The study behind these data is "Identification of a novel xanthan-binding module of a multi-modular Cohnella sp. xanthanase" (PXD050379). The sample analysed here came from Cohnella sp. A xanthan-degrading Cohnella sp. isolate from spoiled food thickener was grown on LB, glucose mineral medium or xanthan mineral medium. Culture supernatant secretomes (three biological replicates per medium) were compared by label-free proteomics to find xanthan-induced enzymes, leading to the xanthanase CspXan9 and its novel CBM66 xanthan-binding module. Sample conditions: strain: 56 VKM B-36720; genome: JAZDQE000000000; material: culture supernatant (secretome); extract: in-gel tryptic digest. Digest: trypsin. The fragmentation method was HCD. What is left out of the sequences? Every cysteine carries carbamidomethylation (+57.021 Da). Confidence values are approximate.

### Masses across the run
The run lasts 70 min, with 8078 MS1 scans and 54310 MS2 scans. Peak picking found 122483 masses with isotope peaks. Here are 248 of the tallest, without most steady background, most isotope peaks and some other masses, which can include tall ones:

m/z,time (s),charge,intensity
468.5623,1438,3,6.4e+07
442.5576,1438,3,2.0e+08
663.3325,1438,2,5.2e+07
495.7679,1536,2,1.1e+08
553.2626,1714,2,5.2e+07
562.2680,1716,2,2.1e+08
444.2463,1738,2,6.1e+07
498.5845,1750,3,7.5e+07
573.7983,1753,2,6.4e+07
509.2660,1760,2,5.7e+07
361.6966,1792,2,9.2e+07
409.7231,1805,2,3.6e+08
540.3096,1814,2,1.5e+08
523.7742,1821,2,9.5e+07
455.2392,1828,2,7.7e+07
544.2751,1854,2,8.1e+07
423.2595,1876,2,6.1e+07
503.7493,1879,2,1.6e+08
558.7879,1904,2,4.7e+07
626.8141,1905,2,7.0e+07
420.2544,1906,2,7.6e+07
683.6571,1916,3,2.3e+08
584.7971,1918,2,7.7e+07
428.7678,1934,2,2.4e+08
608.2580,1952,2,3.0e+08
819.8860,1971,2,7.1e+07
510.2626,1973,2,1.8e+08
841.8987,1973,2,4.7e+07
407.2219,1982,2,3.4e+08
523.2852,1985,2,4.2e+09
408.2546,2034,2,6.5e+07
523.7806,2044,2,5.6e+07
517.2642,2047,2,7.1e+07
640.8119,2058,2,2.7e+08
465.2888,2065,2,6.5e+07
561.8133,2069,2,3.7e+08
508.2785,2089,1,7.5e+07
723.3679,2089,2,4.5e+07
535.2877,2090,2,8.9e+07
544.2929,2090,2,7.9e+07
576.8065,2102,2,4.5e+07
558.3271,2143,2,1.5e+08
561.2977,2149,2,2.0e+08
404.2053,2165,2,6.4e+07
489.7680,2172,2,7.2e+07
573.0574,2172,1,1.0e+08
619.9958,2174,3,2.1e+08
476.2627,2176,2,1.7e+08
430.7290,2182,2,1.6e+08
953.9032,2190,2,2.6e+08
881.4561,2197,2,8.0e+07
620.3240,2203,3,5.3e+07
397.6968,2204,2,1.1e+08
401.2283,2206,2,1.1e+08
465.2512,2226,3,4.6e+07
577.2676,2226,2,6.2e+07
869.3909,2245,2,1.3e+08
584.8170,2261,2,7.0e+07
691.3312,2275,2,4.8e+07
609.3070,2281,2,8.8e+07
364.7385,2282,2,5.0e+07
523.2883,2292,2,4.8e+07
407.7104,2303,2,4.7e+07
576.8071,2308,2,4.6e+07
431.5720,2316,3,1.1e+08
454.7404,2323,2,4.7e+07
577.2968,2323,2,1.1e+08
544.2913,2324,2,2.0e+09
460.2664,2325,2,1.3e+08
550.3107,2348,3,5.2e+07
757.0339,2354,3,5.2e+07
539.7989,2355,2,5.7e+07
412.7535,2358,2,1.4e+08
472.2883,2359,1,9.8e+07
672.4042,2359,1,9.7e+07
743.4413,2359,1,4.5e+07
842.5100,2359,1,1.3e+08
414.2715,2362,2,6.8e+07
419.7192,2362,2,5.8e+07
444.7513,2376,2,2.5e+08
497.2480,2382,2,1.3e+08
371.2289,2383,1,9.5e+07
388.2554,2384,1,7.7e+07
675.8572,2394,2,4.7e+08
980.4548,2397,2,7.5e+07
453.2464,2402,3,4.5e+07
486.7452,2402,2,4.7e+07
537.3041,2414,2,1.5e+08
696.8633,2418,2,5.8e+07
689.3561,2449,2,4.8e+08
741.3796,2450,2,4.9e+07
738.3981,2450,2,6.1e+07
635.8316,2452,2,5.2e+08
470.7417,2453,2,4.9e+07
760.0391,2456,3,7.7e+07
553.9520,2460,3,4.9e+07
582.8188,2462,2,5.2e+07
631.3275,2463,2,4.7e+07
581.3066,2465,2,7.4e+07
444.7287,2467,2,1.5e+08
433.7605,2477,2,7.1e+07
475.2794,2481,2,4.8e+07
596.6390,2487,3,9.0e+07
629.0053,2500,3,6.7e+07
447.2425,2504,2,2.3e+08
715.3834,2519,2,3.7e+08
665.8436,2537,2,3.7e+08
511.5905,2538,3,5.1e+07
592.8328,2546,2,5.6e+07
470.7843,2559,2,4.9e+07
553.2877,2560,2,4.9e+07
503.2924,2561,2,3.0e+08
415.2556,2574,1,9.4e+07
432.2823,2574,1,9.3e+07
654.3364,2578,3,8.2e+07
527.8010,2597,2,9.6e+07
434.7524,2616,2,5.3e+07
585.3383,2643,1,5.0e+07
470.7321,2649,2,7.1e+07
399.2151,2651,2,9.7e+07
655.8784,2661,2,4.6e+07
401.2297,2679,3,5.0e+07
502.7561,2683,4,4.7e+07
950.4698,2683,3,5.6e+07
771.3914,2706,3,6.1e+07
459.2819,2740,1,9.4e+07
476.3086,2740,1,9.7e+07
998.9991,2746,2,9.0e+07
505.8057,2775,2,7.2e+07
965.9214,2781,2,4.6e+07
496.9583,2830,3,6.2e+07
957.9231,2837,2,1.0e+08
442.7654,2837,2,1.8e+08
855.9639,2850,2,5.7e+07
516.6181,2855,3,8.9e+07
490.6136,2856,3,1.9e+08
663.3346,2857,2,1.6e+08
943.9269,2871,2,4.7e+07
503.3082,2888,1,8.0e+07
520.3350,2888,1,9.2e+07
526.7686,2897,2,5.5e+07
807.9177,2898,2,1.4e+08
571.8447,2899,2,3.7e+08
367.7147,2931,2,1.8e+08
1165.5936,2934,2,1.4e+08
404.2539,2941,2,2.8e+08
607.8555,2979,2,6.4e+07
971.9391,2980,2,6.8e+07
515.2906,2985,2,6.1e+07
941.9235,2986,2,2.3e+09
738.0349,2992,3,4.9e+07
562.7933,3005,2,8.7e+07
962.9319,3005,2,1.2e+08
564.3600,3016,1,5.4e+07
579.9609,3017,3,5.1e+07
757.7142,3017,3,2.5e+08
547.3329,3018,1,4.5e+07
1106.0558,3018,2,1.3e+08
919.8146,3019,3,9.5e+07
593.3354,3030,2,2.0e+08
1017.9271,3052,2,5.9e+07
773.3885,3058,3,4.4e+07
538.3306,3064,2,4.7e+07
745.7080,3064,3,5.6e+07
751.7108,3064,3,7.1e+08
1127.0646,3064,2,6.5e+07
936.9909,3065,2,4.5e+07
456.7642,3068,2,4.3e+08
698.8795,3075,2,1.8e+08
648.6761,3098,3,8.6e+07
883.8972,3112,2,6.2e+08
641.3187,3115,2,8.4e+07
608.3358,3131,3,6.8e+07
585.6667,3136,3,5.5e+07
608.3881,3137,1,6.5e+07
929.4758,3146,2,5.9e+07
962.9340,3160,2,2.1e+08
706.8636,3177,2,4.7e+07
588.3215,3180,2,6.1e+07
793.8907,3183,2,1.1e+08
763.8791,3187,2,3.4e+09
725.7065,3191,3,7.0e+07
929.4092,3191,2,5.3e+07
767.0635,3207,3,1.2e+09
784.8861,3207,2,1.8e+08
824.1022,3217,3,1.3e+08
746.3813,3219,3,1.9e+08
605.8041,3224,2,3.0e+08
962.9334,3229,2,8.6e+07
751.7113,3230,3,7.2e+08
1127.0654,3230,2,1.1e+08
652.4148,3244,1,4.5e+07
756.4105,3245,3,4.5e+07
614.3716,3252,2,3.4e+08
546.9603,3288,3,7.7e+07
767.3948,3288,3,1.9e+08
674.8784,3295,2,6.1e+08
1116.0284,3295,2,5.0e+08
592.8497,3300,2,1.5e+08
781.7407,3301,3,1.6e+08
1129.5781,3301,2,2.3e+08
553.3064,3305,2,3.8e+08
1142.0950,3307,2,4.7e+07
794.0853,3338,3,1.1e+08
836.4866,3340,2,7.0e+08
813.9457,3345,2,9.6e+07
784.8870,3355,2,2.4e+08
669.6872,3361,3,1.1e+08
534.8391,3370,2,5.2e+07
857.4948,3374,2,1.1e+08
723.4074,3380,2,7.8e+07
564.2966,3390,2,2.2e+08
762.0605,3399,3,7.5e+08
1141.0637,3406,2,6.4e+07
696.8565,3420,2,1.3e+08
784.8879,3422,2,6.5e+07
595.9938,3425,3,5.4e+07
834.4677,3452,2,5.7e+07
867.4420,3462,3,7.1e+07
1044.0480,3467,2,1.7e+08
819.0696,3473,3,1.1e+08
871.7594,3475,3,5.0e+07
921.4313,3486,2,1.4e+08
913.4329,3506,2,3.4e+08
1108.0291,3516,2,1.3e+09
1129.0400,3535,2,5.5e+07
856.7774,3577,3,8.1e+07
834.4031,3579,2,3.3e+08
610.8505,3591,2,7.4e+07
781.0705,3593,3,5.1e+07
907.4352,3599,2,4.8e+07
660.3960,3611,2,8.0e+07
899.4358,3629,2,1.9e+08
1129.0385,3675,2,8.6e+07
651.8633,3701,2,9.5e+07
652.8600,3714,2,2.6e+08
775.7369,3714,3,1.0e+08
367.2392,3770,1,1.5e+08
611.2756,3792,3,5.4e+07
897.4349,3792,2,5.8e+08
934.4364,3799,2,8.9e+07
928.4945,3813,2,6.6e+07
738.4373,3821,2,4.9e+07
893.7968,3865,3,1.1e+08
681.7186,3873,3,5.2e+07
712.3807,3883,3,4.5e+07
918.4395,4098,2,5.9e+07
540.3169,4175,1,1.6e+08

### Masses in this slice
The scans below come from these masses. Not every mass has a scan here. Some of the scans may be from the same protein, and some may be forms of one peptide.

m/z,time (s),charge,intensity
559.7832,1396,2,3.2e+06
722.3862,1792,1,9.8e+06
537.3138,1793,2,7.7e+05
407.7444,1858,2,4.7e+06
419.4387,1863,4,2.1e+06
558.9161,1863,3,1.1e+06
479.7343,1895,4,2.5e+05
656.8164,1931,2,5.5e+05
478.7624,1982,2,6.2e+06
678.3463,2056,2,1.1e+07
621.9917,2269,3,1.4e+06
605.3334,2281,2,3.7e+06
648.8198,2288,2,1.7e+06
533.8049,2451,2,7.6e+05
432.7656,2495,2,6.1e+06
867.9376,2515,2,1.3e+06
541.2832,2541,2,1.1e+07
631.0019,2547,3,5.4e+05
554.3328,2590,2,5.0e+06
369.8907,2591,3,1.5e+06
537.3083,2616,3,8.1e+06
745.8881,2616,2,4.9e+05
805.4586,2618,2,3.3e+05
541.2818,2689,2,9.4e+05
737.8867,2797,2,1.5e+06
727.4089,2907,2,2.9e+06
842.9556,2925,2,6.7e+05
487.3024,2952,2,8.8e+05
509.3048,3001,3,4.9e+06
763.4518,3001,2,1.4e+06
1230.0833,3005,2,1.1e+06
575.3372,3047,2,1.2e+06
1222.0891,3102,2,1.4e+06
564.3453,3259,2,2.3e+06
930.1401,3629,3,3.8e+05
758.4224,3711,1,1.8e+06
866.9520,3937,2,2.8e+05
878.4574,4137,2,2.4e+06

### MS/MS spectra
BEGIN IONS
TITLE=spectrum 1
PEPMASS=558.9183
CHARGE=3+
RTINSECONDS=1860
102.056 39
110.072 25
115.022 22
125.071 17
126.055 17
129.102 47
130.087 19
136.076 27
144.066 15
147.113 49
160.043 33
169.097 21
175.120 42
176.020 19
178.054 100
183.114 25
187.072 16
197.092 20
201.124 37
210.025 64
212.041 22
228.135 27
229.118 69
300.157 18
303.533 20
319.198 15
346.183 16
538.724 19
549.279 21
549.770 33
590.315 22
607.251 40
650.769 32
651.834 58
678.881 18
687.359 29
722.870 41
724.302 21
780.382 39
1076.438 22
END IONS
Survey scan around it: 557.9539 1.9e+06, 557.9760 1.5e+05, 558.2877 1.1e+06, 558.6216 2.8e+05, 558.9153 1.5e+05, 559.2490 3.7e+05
Rank 1: LNFSHGDYEEHGNR, probability 0.90
What each peak is: 102.056: imm(E), 110.072: imm(H), 136.076: imm(Y), 175.120: y(1), 228.135: b(2), 346.183: y(3), 538.724: y(9)++, 607.251: y(10)++, 650.769: y(11)++, 724.302: y(12)++, 1076.438: y(9)

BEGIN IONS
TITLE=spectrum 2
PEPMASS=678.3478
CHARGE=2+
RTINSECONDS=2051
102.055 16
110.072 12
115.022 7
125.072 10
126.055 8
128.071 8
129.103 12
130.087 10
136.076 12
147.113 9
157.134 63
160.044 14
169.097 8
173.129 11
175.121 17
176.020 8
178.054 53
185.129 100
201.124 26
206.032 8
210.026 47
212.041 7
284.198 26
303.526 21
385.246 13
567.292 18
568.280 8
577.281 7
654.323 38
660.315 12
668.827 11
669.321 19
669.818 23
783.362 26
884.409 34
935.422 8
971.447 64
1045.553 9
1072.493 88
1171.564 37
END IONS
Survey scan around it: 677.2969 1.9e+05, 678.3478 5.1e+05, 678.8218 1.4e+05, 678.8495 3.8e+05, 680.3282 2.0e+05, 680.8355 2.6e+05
Rank 1: AIVTSTESGYTAR, probability 0.99
What each peak is: 102.055: imm(E), 136.076: imm(Y), 157.134: a(2), 173.129: int(VT-CO), 175.121: y(1), 185.129: b(2), 201.124: int(VT), 284.198: b(3), 385.246: b(4), 567.292: y(5), 577.281: y(11)-H2O++, 654.323: y(6), 783.362: y(7), 884.409: y(8), 971.447: y(9), 1072.493: y(10), 1171.564: y(11)

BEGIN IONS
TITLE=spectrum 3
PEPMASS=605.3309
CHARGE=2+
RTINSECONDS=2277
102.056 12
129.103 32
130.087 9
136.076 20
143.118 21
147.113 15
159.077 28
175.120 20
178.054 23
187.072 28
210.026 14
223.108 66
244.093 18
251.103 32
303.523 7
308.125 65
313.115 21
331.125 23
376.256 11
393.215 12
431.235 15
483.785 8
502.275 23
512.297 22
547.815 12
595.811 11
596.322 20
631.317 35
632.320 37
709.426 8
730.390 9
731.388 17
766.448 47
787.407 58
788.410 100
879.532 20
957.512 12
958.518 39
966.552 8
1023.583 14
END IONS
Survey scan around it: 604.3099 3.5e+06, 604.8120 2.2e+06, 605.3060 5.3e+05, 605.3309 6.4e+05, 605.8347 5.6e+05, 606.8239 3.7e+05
Rank 1: DAGSLGGYITKK, probability 0.99
What each peak is: 129.103: y(1)-H2O, 130.087: y(1)-NH3, 136.076: imm(Y), 147.113: y(1), 159.077: a(2), 187.072: b(2), 244.093: b(3), 313.115: b(4)-H2O, 331.125: b(4), 376.256: y(3), 483.785: y(9)++, 512.297: y(10)++, 547.815: y(11)++, 596.322: precursor-H2O++, 709.426: y(6), 766.448: y(7), 879.532: y(8), 1023.583: y(10)

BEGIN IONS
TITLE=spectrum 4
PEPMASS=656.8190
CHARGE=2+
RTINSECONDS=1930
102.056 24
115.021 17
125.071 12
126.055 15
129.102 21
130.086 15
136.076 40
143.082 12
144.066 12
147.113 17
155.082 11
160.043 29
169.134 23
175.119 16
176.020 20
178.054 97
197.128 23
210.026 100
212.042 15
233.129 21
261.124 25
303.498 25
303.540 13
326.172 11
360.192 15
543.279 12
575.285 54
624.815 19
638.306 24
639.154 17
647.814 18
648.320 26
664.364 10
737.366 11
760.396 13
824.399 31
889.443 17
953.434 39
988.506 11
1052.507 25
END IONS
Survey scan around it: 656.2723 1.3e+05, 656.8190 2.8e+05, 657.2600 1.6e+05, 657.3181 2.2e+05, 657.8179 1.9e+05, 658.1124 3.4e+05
Rank 1: YPVESVQTM[+15.9949]SR, probability 0.99
What each peak is: 102.056: imm(E), 136.076: imm(Y), 175.119: y(1), 233.129: a(2), 261.124: b(2), 326.172: int(PVE), 360.192: b(3), 575.285: y(10)++, 624.815: precursor-CH4SO++, 647.814: precursor-H2O++, 648.320: precursor-H2O++ 13C, 737.366: y(6), 760.396: y(7)-CH4SO, 824.399: y(7), 889.443: y(8)-CH4SO, 953.434: y(8), 988.506: y(9)-CH4SO, 1052.507: y(9)

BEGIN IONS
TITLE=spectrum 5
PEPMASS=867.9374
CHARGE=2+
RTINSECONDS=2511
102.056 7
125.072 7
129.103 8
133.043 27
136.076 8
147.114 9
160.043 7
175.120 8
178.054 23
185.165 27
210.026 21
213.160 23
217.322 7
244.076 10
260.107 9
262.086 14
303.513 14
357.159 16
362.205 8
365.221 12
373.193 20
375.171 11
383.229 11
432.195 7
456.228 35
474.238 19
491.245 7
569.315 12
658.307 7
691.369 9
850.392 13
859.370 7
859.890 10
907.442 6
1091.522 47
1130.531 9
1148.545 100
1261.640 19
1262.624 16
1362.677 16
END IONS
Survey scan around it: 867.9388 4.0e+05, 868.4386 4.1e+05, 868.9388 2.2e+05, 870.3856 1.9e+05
Rank 1: IVCTIGPSSESLENTK, probability 0.99
What each peak is: 102.056: imm(E), 129.103: y(1)-H2O, 133.043: imm(C(cam)), 147.114: y(1), 185.165: a(2), 213.160: b(2), 244.076: int(CT-H2O), 260.107: int(VC), 262.086: int(CT), 357.159: int(CTI-H2O), 362.205: y(3), 373.193: b(3), 375.171: int(CTI), 432.195: int(CTIG), 456.228: b(4)-H2O, 474.238: b(4), 491.245: y(4), 569.315: b(5)-H2O, 691.369: y(6), 907.442: y(8), 1091.522: y(10), 1130.531: y(11)-H2O, 1148.545: y(11), 1261.640: y(12), 1362.677: y(13)

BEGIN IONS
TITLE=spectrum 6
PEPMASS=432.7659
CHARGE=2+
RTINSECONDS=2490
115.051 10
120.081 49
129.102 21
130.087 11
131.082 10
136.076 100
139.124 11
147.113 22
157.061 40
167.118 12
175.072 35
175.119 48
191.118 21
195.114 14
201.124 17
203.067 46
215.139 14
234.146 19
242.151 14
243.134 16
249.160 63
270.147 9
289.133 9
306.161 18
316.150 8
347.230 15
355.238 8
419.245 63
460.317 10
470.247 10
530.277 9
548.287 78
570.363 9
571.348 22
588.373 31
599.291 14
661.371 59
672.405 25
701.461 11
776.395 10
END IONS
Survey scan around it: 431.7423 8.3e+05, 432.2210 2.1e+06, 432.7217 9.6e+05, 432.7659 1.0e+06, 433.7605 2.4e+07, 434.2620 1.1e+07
Rank 1: YIQIISK, probability 0.99
What each peak is: 129.102: y(1)-H2O, 130.087: y(1)-NH3, 136.076: imm(Y), 147.113: y(1), 234.146: y(2), 249.160: a(2), 347.230: y(3), 355.238: int(IQI), 460.317: y(4), 570.363: y(5)-H2O, 571.348: y(5)-NH3, 588.373: y(5), 701.461: y(6)

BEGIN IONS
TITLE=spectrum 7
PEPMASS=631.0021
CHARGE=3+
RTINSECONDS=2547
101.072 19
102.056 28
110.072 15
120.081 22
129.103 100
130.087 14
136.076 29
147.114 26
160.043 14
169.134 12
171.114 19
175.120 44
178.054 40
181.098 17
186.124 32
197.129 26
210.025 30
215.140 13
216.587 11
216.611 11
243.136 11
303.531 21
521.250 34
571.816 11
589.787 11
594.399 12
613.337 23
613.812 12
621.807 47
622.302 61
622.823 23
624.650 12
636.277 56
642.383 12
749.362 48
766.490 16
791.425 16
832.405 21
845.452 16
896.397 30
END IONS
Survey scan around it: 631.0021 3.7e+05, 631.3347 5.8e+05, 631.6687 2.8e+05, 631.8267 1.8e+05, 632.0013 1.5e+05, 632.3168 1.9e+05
Rank 1: VGKPVITATQM[+15.9949]LDSMQR, probability 0.90
What each peak is: 101.072: imm(Q), 129.103: a(2), 175.120: y(1), 521.250: y(4), 571.816: b(11)++, 594.399: b(6), 636.277: y(5), 749.362: y(6), 766.490: b(8), 832.405: y(7)-CH4SO, 896.397: y(7)

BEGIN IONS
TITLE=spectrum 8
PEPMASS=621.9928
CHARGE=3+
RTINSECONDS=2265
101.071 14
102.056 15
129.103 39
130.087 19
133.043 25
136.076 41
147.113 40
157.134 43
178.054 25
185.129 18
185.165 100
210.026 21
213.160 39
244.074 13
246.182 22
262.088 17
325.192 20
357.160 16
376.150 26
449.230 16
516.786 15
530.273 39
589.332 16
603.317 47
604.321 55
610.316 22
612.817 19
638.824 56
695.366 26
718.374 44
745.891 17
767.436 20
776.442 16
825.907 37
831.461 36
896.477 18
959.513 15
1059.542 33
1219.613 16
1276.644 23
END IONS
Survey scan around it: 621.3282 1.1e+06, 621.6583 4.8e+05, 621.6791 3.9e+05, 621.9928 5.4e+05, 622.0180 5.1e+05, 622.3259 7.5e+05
Rank 1: IVCTIGPSSESLENTKK selected as M+1, probability 0.90
What each peak is: 102.056: imm(E), 129.103: y(1)-H2O, 130.087: y(1)-NH3, 133.043: imm(C(cam)), 147.113: y(1), 185.165: a(2), 213.160: b(2), 610.316: y(11)++, 638.824: y(12)++, 695.366: y(13)++, 745.891: y(14)++, 825.907: y(15)++, 1219.613: y(11), 1276.644: y(12)

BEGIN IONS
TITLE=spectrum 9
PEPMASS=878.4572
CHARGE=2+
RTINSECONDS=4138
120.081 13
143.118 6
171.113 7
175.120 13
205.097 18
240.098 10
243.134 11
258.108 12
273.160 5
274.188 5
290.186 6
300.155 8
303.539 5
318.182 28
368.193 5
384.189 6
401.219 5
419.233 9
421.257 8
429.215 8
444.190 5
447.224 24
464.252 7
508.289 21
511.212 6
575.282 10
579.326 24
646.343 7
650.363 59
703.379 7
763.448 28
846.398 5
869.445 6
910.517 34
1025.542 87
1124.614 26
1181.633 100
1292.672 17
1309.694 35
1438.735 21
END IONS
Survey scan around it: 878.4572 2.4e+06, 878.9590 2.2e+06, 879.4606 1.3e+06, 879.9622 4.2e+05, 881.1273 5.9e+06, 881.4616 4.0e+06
Rank 1: FGIEQGVDFIAASFVR, probability 0.99
What each peak is: 120.081: imm(F), 143.118: int(GI-CO), 171.113: int(GI), 175.120: y(1), 205.097: b(2), 240.098: int(EQ-H2O), 243.134: int(IE), 258.108: int(EQ), 274.188: y(2), 290.186: a(3), 300.155: int(GIE), 318.182: b(3), 421.257: y(3), 429.215: b(4)-H2O, 447.224: b(4), 508.289: y(4), 575.282: b(5), 579.326: y(5), 646.343: y(12)-H2O++, 650.363: y(6), 763.448: y(7), 846.398: b(8), 869.445: precursor-H2O++, 910.517: y(8), 1025.542: y(9), 1124.614: y(10), 1181.633: y(11), 1292.672: y(12)-NH3, 1309.694: y(12), 1438.735: y(13)

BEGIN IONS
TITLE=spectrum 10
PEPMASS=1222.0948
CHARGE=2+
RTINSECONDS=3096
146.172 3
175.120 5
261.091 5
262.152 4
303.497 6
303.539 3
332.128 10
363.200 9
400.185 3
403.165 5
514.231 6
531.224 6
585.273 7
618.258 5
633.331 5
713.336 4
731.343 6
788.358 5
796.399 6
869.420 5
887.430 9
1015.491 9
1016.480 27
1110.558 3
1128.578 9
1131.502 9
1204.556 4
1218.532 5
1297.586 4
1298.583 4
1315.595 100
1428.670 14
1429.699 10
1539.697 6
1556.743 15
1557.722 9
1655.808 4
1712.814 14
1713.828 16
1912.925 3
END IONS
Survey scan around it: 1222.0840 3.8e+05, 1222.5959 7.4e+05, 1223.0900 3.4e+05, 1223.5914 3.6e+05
Rank 1: MEAAQSLGVQIPSDGYYGNVTSR, probability 0.90
What each peak is: 175.120: y(1), 261.091: b(2), 262.152: y(2), 332.128: b(3), 363.200: y(3), 400.185: int(EAAQ), 403.165: b(4), 531.224: b(5), 618.258: b(6), 633.331: y(6), 713.336: b(7)-H2O, 731.343: b(7), 788.358: b(8), 796.399: y(7), 869.420: b(9)-H2O, 887.430: b(9), 1015.491: b(10), 1016.480: y(9), 1110.558: b(11)-H2O, 1128.578: b(11), 1131.502: y(10), 1218.532: y(11), 1297.586: y(12)-H2O, 1298.583: y(12)-NH3, 1315.595: y(12), 1428.670: y(13), 1539.697: y(14)-NH3, 1556.743: y(14), 1655.808: y(15), 1712.814: y(16), 1713.828: y(16) 13C, 1912.925: y(18)

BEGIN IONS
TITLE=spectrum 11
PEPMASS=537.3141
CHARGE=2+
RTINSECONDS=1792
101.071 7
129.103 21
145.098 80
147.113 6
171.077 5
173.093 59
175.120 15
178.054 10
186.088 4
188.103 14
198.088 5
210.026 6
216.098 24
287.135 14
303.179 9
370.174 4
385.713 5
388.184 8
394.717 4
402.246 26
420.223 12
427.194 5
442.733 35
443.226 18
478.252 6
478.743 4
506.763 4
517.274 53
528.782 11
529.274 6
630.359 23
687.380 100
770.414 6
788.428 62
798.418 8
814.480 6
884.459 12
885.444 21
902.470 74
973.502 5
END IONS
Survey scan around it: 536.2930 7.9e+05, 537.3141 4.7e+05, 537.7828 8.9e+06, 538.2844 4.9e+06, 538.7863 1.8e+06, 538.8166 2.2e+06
Rank 1: MKQQLANLK, probability 0.90
What each peak is: 101.071: imm(Q), 129.103: y(1)-H2O, 147.113: y(1), 814.480: y(7)

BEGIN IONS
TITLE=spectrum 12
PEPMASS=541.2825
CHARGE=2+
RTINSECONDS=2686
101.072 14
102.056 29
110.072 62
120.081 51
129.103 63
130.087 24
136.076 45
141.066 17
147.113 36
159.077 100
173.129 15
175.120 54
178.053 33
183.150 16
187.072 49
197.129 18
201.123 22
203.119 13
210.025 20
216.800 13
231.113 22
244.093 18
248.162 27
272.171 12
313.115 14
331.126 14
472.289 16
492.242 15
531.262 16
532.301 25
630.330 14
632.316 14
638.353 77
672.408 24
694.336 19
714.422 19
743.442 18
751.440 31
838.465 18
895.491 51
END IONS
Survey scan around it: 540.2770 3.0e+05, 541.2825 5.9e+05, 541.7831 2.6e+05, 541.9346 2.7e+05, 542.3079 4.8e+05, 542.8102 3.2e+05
Against scan 3, this peptide measures about 128.10 Da lighter. The peaks in common include that scan's b(2), b(3), b(4) and y(1). Shifted by that mass: that scan's y(3) to 248.162 (y(2) here), y(7) to 638.353 (y(6) here), y(8) to 751.440 (y(7) here), y(10) to 895.491 (y(9) here).
Rank 1: DAGSLGGYITK, probability 0.99
What each peak is: 129.103: y(1)-H2O, 130.087: y(1)-NH3, 136.076: imm(Y), 147.113: y(1), 159.077: a(2), 173.129: int(SL-CO), 187.072: b(2), 201.123: int(SL), 244.093: b(3), 248.162: y(2), 313.115: b(4)-H2O, 331.126: b(4), 638.353: y(6), 751.440: y(7), 838.465: y(8), 895.491: y(9)

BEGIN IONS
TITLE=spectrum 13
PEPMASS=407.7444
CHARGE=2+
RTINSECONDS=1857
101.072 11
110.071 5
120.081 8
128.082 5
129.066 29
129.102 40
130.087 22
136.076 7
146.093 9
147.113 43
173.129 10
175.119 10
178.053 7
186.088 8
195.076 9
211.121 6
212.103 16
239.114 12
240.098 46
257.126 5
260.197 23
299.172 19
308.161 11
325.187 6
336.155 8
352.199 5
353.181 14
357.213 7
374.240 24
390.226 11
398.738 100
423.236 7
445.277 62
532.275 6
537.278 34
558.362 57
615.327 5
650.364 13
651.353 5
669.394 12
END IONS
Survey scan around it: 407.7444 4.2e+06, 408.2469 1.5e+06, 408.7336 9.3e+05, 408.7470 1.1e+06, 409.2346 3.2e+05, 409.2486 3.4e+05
Rank 1: QQLANLK, probability 0.98
What each peak is: 101.072: a(1), 129.102: y(1)-H2O, 130.087: y(1)-NH3, 147.113: y(1), 186.088: int(AN), 239.114: b(2)-H2O, 240.098: b(2)-NH3, 257.126: b(2), 260.197: y(2), 299.172: int(LAN), 352.199: b(3)-H2O, 353.181: b(3)-NH3, 357.213: y(3)-NH3, 374.240: y(3), 398.738: precursor-H2O++, 423.236: b(4)-H2O, 445.277: y(4), 537.278: b(5)-H2O, 558.362: y(5), 650.364: b(6)-H2O, 651.353: b(6)-NH3, 669.394: y(6)-NH3

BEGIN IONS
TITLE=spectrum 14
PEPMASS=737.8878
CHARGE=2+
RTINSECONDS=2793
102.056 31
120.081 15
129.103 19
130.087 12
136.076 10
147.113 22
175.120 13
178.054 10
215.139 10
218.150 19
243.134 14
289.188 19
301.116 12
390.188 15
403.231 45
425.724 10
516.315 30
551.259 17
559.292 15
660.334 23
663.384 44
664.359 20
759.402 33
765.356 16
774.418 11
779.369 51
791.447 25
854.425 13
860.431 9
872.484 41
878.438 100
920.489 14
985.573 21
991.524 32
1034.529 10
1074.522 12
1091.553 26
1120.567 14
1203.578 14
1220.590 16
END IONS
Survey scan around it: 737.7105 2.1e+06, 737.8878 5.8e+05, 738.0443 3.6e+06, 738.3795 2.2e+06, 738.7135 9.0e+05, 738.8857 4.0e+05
Rank 1: MTEGAILVTPATDR, probability 0.90
What each peak is: 102.056: imm(E), 175.120: y(1), 559.292: y(5), 660.334: y(6), 759.402: y(7), 872.484: y(8), 985.573: y(9)
Probable second peptide in the scan: LGEHNIDVLEGNEQFINAAK [z=3] - 147.113: y(1), 218.150: y(2), 289.188: y(3), 403.231: y(4), 516.315: y(5), 551.259: b(5), 663.384: y(6), 779.369: b(7), 791.447: y(7), 878.438: b(8), 920.489: y(8), 991.524: b(9), 1034.529: y(9), 1091.553: y(10), 1120.567: b(10), 1220.590: y(11)

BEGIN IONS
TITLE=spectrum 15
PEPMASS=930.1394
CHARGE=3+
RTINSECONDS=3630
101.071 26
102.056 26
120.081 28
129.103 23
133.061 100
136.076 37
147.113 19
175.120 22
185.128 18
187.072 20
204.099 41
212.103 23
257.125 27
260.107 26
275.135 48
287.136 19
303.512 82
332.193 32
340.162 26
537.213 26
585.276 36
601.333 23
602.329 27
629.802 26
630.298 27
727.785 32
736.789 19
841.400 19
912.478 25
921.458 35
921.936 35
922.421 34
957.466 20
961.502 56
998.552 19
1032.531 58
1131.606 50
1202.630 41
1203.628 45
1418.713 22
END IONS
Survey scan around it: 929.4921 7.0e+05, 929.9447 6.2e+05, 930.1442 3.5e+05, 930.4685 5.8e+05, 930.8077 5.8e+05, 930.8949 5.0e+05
Rank 1: QAEAQQTTVTEAISQAVANSSLDLNAK, probability 0.90
What each peak is: 101.071: a(1), 102.056: imm(E), 129.103: y(1)-H2O, 147.113: y(1), 287.136: int(SQA), 332.193: y(3), 957.466: b(9), 961.502: y(9), 1032.531: y(10), 1131.606: y(11), 1202.630: y(12), 1203.628: y(12) 13C

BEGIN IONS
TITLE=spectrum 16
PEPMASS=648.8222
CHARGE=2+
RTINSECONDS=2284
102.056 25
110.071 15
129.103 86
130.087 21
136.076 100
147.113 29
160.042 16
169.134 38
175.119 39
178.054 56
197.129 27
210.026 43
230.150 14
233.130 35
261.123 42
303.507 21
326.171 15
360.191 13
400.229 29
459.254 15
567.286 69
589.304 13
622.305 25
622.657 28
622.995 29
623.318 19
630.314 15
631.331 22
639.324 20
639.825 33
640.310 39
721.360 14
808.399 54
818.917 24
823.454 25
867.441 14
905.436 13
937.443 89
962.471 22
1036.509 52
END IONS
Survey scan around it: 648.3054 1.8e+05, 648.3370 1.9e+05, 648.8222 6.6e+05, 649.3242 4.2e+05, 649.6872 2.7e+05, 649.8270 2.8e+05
Relative to scan 4, the neutral mass is about 15.99 Da lighter. Recurring here: that scan's b(2), b(3) and y(1). Moved by the same mass, divided by the ion's charge: that scan's y(6) to 721.360, y(7) to 808.399, y(8) to 937.443, y(9) to 1036.509, y(10)++ to 567.286.
Rank 1: YPVESVQTMSR, probability 0.99
What each peak is: 102.056: imm(E), 136.076: imm(Y), 169.134: int(PV-CO), 175.119: y(1), 197.129: int(PV), 233.130: a(2), 261.123: b(2), 326.171: int(PVE), 360.191: b(3), 567.286: y(10)++, 622.305: y(5), 640.310: precursor-NH3++, 721.360: y(6), 808.399: y(7), 937.443: y(8), 1036.509: y(9)

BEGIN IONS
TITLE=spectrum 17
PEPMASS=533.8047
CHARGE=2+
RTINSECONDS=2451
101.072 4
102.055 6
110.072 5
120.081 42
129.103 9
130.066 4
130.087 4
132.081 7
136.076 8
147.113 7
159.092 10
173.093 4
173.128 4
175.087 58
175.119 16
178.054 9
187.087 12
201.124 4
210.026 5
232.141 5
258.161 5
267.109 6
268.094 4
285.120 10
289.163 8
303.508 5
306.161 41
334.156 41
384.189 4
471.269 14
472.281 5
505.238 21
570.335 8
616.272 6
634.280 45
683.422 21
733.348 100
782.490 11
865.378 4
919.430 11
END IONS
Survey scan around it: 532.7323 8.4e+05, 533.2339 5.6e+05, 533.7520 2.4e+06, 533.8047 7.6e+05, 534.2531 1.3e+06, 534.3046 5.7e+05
Rank 1: [+42.0106]-NQVLVPQAR, probability 0.85
What each peak is: 101.072: imm(Q), 175.119: y(1), 267.109: b(2)-H2O, 268.094: b(2)-NH3, 285.120: b(2), 384.189: b(3), 471.269: y(4), 570.335: y(5), 683.422: y(6), 782.490: y(7)

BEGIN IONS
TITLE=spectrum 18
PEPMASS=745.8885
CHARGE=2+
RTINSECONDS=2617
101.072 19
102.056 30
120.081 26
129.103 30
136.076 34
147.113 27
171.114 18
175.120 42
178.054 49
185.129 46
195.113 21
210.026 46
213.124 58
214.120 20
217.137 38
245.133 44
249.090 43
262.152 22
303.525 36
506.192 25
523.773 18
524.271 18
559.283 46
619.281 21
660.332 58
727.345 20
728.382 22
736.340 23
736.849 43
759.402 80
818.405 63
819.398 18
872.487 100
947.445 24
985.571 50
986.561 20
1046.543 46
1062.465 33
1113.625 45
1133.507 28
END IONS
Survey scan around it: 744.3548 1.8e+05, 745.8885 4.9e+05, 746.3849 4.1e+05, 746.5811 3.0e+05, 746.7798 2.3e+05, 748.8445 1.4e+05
Relative to scan 14, the neutral mass is about 16.00 Da heavier. Recurring here: scan 14's y(1), y(5), y(6), y(7), y(8) and y(9).
Rank 1: M[+15.9949]TEGAILVTPATDR, probability 0.90
What each peak is: 102.056: imm(E), 175.120: y(1), 249.090: b(2), 506.192: b(5), 559.283: y(5), 619.281: b(6), 660.332: y(6), 759.402: y(7), 872.487: y(8), 985.571: y(9), 1113.625: y(11)

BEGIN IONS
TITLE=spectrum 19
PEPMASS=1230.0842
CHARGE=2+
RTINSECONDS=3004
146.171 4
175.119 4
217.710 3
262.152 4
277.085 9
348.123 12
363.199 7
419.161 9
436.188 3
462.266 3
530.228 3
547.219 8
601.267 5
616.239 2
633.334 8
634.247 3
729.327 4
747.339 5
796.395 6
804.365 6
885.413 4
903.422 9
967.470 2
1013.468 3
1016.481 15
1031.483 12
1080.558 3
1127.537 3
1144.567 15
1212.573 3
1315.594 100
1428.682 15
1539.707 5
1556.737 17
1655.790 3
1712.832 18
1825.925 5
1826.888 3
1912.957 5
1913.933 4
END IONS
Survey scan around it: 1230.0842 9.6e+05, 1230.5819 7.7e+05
Compared with scan 10, the neutral mass is about 15.98 Da heavier. Recurring here: scan 10's y(7), y(9), y(12), y(13), y(14), y(15), y(16) and y(18). Moved by the same mass: scan 10's b(6) to 634.247, b(7) to 747.339, b(9) to 903.422, b(10) to 1031.483, b(11) to 1144.567.
Rank 1: M[+15.9949]EAAQSLGVQIPSDGYYGNVTSR, probability 0.99
What each peak is: 175.119: y(1), 262.152: y(2), 277.085: b(2), 348.123: b(3), 363.199: y(3), 419.161: b(4), 462.266: y(4), 547.219: b(5), 601.267: y(11)-NH3++, 616.239: b(6)-H2O, 633.334: y(6), 634.247: b(6), 729.327: b(7)-H2O, 747.339: b(7), 796.395: y(7), 804.365: b(8), 885.413: b(9)-H2O, 903.422: b(9), 1013.468: b(10)-H2O, 1016.481: y(9), 1031.483: b(10), 1127.537: b(11)-NH3, 1144.567: b(11), 1315.594: y(12), 1428.682: y(13), 1539.707: y(14)-NH3, 1556.737: y(14), 1655.790: y(15), 1712.832: y(16), 1825.925: y(17), 1912.957: y(18)

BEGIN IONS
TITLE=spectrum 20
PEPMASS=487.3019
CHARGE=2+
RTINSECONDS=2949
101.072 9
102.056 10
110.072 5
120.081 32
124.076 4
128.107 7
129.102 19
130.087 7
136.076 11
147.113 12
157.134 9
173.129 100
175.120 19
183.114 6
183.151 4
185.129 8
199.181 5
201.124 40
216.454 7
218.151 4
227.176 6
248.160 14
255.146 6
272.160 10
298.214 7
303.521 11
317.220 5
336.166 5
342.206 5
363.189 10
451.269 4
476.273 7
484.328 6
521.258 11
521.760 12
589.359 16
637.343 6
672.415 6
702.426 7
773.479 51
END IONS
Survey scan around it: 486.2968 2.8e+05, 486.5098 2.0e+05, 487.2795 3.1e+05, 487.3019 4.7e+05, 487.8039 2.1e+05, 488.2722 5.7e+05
Rank 1: TVAILLDTK, probability 0.99
What each peak is: 129.102: y(1)-H2O, 130.087: y(1)-NH3, 147.113: y(1), 157.134: int(AI-CO), 173.129: a(2), 183.114: b(2)-H2O, 185.129: int(AI), 199.181: int(IL-CO), 201.124: b(2), 227.176: int(IL), 248.160: y(2), 272.160: b(3), 298.214: int(AIL), 363.189: y(3), 476.273: y(4), 589.359: y(5), 773.479: y(7)

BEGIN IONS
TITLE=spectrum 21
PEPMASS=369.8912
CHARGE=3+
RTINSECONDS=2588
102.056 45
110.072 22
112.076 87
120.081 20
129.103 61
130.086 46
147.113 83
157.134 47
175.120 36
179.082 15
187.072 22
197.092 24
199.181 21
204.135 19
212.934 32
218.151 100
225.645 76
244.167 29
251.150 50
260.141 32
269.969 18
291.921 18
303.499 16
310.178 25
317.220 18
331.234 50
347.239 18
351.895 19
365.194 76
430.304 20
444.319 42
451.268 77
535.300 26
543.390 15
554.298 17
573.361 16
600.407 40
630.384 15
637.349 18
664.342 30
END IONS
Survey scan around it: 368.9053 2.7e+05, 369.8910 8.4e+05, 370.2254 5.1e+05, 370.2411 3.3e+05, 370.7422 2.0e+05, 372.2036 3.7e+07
Rank 1: IHNIGELIAK, probability 0.99
What each peak is: 102.056: imm(E), 110.072: imm(H), 129.103: y(1)-H2O, 130.086: y(1)-NH3, 147.113: y(1), 218.151: y(2), 251.150: b(2), 331.234: y(3), 365.194: b(3), 444.319: y(4), 535.300: b(5), 573.361: y(5), 630.384: y(6), 664.342: b(6)

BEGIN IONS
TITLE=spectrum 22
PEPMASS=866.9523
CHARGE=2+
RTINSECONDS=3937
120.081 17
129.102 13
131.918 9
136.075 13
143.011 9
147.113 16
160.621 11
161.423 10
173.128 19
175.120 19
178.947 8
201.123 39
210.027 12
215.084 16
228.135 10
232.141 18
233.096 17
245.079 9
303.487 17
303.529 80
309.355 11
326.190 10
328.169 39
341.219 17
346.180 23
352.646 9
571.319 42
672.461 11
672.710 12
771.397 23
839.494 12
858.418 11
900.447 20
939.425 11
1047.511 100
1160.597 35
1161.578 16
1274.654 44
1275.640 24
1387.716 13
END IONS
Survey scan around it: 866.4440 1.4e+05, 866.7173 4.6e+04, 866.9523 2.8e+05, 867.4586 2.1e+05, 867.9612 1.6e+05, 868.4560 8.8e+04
Rank 1: MTILNIFEAEPLEGR, probability 0.99
What each peak is: 120.081: imm(F), 175.120: y(1), 215.084: b(2)-H2O, 228.135: int(LN), 232.141: y(2), 233.096: b(2), 328.169: b(3)-H2O, 341.219: int(ILN), 346.180: b(3), 571.319: y(5), 771.397: y(7), 900.447: y(8), 1047.511: y(9), 1160.597: y(10), 1274.654: y(11), 1387.716: y(12)

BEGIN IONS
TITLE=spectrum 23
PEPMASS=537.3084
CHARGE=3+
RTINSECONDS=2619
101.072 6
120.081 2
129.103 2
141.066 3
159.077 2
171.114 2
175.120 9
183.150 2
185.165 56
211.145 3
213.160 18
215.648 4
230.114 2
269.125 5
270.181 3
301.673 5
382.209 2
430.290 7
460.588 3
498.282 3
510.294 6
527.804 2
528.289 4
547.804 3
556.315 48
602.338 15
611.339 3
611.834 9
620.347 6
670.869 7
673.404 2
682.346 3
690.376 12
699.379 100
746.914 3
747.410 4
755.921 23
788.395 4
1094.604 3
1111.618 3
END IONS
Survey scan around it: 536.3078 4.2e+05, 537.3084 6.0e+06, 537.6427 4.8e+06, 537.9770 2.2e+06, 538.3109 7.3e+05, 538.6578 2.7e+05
Rank 1: VLGTQPLLADGDVRR, probability 0.99
What each peak is: 101.072: imm(Q), 141.066: int(GT-H2O), 159.077: int(GT), 171.114: int(LG), 175.120: y(1), 183.150: int(PL-CO), 185.165: a(2), 211.145: int(PL), 213.160: b(2), 215.648: y(3)++, 230.114: int(TQ), 270.181: b(3), 301.673: y(5)++, 430.290: y(3), 510.294: int(PLLAD), 528.289: y(4)-NH3, 547.804: y(10)-NH3++, 556.315: y(10)++, 602.338: y(5), 611.339: y(11)-H2O++, 611.834: y(11)-NH3++, 620.347: y(11)++, 670.869: y(12)++, 690.376: y(13)-H2O++, 699.379: y(13)++, 746.914: y(14)-H2O++, 747.410: y(14)-NH3++, 755.921: y(14)++, 788.395: y(7), 1094.604: y(10)-NH3, 1111.618: y(10)

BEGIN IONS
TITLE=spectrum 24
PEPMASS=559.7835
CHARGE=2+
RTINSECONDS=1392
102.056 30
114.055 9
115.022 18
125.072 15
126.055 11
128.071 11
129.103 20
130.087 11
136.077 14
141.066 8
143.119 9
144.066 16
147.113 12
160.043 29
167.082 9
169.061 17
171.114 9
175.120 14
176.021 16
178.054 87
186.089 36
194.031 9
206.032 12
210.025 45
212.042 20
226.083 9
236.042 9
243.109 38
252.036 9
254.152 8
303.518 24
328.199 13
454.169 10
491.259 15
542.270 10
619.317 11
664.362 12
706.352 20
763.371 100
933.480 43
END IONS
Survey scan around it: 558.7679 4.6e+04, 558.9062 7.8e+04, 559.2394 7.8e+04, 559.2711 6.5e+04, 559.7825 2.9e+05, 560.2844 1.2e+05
Rank 1: GQGIGSQSATGR, probability 0.99
What each peak is: 169.061: b(2)-NH3, 175.120: y(1), 186.089: b(2), 226.083: b(3)-NH3, 243.109: b(3), 491.259: y(5), 619.317: y(6), 706.352: y(7), 763.371: y(8), 933.480: y(10)

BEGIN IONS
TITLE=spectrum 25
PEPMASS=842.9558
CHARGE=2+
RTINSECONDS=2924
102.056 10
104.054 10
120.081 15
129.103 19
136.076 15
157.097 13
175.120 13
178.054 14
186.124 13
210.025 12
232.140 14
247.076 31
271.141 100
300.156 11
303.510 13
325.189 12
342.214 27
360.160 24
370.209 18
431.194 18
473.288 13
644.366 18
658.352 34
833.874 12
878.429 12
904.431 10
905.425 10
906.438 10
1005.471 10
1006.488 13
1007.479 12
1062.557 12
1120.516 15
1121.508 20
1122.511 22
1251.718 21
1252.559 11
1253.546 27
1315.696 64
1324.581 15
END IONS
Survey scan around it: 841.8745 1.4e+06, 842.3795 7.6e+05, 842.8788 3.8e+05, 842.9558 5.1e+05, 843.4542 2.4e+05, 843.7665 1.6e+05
Rank 1: GVNVPGVAISM[+15.9949]PGLTEK, probability 0.45; or GVNVPGVAISM[+15.9949]PGITEK, probability 0.45
The sequence fits with Ile and with Leu.
What each peak is under the best match: 102.056: imm(E), 104.054: imm(M), 129.103: a(2), 157.097: b(2), 271.141: b(3), 325.189: int(PGVA), 342.214: a(4), 370.209: b(4), 644.366: y(6), 658.352: y(13)++, 878.429: y(8), 1062.557: y(10), 1315.696: y(13)

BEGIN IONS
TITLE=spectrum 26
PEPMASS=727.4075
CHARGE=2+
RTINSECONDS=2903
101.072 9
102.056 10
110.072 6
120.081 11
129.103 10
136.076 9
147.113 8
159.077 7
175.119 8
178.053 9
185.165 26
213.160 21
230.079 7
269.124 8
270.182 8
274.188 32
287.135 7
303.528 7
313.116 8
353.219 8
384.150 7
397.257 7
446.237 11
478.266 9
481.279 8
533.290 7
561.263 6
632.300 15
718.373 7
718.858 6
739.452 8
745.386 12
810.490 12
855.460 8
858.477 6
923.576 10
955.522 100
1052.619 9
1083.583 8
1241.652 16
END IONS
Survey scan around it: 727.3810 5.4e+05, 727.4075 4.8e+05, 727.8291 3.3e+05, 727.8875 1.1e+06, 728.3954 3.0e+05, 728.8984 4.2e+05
Against scan 23, this peptide measures about 156.10 Da lighter. Recurring here: scan 23's b(2), b(3) and y(1). Moved by the same mass, divided by the ion's charge: scan 23's y(3) to 274.188 (y(2) here), y(5) to 446.237 (y(4) here), y(7) to 632.300 (y(6) here), y(10) to 955.522 (y(9) here), y(10)++ to 478.266 (y(9)++ here).
Rank 1: VLGTQPLLADGDVR, probability 0.99
What each peak is: 101.072: imm(Q), 159.077: int(GT), 175.119: y(1), 185.165: a(2), 213.160: b(2), 269.124: int(GTQ-H2O), 270.182: b(3), 274.188: y(2), 287.135: int(GTQ), 353.219: b(4)-H2O, 446.237: y(4), 478.266: y(9)++, 481.279: b(5)-H2O, 533.290: y(10)-H2O++, 561.263: y(5), 632.300: y(6), 745.386: y(7), 858.477: y(8), 955.522: y(9), 1083.583: y(10), 1241.652: y(12)

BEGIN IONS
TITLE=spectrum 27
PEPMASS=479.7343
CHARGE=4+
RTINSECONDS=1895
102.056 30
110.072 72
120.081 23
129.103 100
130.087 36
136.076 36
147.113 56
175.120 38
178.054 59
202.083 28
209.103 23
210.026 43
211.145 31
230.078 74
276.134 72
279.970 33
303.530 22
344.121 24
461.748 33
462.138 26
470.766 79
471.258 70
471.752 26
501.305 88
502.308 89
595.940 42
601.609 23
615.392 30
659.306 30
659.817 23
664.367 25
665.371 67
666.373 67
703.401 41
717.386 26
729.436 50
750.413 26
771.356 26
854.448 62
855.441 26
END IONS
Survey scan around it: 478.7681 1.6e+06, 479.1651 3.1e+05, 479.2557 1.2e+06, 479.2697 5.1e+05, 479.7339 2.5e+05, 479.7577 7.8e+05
Rank 1: LNFSHGDYEEHGNRIK, probability 0.90
What each peak is: 102.056: imm(E), 110.072: imm(H), 120.081: imm(F), 129.103: y(1)-H2O, 130.087: y(1)-NH3, 136.076: imm(Y), 147.113: y(1), 601.609: y(15)+++, 659.306: y(11)++, 771.356: b(7)

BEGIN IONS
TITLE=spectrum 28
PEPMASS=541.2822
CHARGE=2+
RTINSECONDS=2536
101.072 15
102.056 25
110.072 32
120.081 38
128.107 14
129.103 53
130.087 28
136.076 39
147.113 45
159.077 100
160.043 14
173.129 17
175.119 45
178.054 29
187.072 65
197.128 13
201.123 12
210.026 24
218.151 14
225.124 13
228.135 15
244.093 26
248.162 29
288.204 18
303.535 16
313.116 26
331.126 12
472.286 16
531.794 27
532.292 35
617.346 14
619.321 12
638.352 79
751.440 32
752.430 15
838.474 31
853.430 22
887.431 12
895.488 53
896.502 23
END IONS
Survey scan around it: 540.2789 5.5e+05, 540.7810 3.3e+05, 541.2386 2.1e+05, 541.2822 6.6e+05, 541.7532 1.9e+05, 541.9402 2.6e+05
Same precursor as scan 12, but 3 min earlier. Shared peaks include scan 12's b(3), b(4), y(1), y(2), y(6), y(7), y(8) and y(9).
Rank 1: DAGSLGGYITK, probability 0.99
What each peak is: 129.103: y(1)-H2O, 130.087: y(1)-NH3, 136.076: imm(Y), 147.113: y(1), 159.077: a(2), 173.129: int(SL-CO), 187.072: b(2), 201.123: int(SL), 228.135: int(LGG), 244.093: b(3), 248.162: y(2), 313.116: b(4)-H2O, 331.126: b(4), 638.352: y(6), 751.440: y(7), 838.474: y(8), 895.488: y(9)

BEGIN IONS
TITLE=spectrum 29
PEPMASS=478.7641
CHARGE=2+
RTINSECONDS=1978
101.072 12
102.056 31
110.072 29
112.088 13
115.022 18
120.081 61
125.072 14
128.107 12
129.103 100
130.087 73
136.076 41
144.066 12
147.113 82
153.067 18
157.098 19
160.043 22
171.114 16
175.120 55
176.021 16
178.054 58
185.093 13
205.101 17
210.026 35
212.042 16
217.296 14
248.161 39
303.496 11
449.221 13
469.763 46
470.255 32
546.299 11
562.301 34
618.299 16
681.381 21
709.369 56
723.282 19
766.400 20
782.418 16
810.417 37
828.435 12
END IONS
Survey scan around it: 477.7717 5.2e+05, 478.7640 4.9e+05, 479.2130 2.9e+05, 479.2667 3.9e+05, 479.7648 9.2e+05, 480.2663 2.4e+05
Rank 1: YREIFTK, probability 0.95
What each peak is: 102.056: imm(E), 112.088: imm(R-NH3), 120.081: imm(F), 129.103: y(1)-H2O, 130.087: y(1)-NH3, 136.076: imm(Y), 147.113: y(1), 248.161: y(2), 469.763: precursor-H2O++, 470.255: precursor-NH3++, 562.301: b(4), 709.369: b(5), 782.418: a(6), 810.417: b(6)

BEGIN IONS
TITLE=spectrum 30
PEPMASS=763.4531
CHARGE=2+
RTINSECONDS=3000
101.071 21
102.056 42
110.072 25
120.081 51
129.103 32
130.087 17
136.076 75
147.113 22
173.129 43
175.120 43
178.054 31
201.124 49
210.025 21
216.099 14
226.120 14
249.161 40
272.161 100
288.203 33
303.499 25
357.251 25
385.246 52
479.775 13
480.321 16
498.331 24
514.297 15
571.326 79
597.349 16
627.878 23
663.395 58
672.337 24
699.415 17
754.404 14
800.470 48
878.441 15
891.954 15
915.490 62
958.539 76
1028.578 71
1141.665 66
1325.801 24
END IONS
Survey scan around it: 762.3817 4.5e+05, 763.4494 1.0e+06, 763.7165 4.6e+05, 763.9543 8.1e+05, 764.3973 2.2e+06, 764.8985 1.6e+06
Compared with scan 20, the neutral mass is about 552.30 Da heavier. Recurring here: that scan's b(2) and b(3). Moved by the same mass: that scan's y(1) to 699.415 (y(6) here), y(2) to 800.470 (y(7) here), y(3) to 915.490 (y(8) here), y(4) to 1028.578 (y(9) here), y(5) to 1141.665 (y(10) here).
Rank 1: TVAILLDTKGPEIR, probability 0.99
What each peak is: 102.056: imm(E), 173.129: a(2), 175.120: y(1), 201.124: b(2), 272.161: b(3), 288.203: y(2), 357.251: a(4), 385.246: b(4), 480.321: b(5)-H2O, 498.331: b(5), 514.297: y(4), 571.326: y(5), 627.878: y(11)++, 663.395: y(12)++, 699.415: y(6), 800.470: y(7), 915.490: y(8), 1028.578: y(9), 1141.665: y(10), 1325.801: y(12)

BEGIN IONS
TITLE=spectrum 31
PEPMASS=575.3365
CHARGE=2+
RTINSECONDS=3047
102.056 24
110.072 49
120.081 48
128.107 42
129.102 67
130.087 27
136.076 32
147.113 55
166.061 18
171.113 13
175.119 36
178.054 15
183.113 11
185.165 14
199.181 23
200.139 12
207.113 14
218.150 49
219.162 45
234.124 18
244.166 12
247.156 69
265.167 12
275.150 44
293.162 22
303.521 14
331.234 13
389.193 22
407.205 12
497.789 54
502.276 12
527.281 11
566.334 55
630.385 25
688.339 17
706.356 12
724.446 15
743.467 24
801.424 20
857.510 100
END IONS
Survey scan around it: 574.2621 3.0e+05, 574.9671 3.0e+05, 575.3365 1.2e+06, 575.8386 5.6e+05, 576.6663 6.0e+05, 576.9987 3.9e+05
Compared with scan 21, the neutral mass is about 42.01 Da heavier. Shared peaks include scan 21's y(1), y(2), y(3) and y(6). Shifted by that mass: that scan's b(2) to 293.162, b(3) to 407.205, b(6) to 706.356.
Rank 1: [+42.0106]-IHNIGELIAK, probability 0.90
What each peak is: 102.056: imm(E), 110.072: imm(H), 128.107: a(1), 129.102: y(1)-H2O, 130.087: y(1)-NH3, 147.113: y(1), 171.113: int(IG), 200.139: y(2)-H2O, 218.150: y(2), 265.167: a(2), 275.150: b(2)-H2O, 293.162: b(2), 331.234: y(3), 389.193: b(3)-H2O, 407.205: b(3), 497.789: y(9)++, 566.334: precursor-H2O++, 630.385: y(6), 688.339: b(6)-H2O, 706.356: b(6), 743.467: y(7), 801.424: b(7)-H2O, 857.510: y(8)

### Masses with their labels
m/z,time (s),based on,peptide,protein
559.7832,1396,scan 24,GQGIGSQSATGR,pyk
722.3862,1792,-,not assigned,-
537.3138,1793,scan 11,MKQQLANLK,rpmI
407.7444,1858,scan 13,QQLANLK,rpmI
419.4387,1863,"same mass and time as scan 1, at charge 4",LNFSHGDYEEHGNR,pyk
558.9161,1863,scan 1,LNFSHGDYEEHGNR,pyk
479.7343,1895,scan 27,LNFSHGDYEEHGNRIK,pyk
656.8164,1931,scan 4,YPVESVQTM[+15.9949]SR,pyk
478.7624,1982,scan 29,YREIFTK,pyk
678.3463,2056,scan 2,AIVTSTESGYTAR,pyk
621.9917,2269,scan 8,IVCTIGPSSESLENTKK selected as M+1,pyk
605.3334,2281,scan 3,DAGSLGGYITKK,Alpha/beta-type small acid-soluble spore protein (A0ABT6TBM3)
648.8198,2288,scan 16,YPVESVQTMSR,pyk
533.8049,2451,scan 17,[+42.0106]-NQVLVPQAR,Alpha/beta-type small acid-soluble spore protein (A0ABT6TBM3)
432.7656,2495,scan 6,YIQIISK,pyk
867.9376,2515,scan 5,IVCTIGPSSESLENTK,pyk
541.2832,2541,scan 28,DAGSLGGYITK,Alpha/beta-type small acid-soluble spore protein (A0ABT6TBM3)
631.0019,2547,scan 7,VGKPVITATQM[+15.9949]LDSMQR,pyk
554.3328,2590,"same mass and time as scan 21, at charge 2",IHNIGELIAK,pyk
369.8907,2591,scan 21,IHNIGELIAK,pyk
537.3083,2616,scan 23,VLGTQPLLADGDVRR,rpmI
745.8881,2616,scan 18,M[+15.9949]TEGAILVTPATDR,pyk
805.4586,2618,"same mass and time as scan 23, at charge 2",VLGTQPLLADGDVRR,rpmI
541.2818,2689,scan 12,DAGSLGGYITK,Alpha/beta-type small acid-soluble spore protein (A0ABT6TBM3)
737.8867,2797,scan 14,MTEGAILVTPATDR,pyk
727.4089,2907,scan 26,VLGTQPLLADGDVR,rpmI
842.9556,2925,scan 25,GVNVPGVAISM[+15.9949]PGLTEK (I or L uncertain),pyk
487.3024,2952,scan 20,TVAILLDTK,pyk
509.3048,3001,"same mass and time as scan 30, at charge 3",TVAILLDTKGPEIR,pyk
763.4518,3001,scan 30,TVAILLDTKGPEIR,pyk
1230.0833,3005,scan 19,M[+15.9949]EAAQSLGVQIPSDGYYGNVTSR,Alpha/beta-type small acid-soluble spore protein (A0ABT6TBM3)
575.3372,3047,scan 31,[+42.0106]-IHNIGELIAK,pyk
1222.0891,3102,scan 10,MEAAQSLGVQIPSDGYYGNVTSR,Alpha/beta-type small acid-soluble spore protein (A0ABT6TBM3)
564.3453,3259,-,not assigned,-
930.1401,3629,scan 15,QAEAQQTTVTEAISQAVANSSLDLNAK,pyk
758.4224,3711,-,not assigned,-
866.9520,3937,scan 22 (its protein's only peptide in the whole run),MTILNIFEAEPLEGR,Flagellar motor switch protein FliM (A0A3D9KJS7) (rests on one peptide)
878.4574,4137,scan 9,FGIEQGVDFIAASFVR,pyk

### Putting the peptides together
- Scans 1, 2, 4, 5, 6, 7, 8, 9, 14, 15, 16, 18, 20, 21, 24, 25, 27, 29, 30 and 31: 17 peptides of Pyruvate kinase (pyk, A0ABT6TFE9, Cohnella hashimotonis). These scans cover residues 6-22, 33-48, 60-73, 155-171, 178-193, 212-218, 268-284, 318-328, 339-385, 468-489 and 503-516 of its 584 residues.
- Scans 3, 10, 12, 17, 19 and 28: 4 peptides of Alpha/beta-type small acid-soluble spore protein (KB449_04635, A0ABT6TBM3, Cohnella hashimotonis). These scans cover residues 10-18 and 26-60 of its 74 residues.
- Scans 11, 13, 23 and 26: 4 peptides of Large ribosomal subunit protein bL35 (rpmI, A0ABT6TK17, Cohnella hashimotonis). These scans cover residues 43-66 of its 66 residues.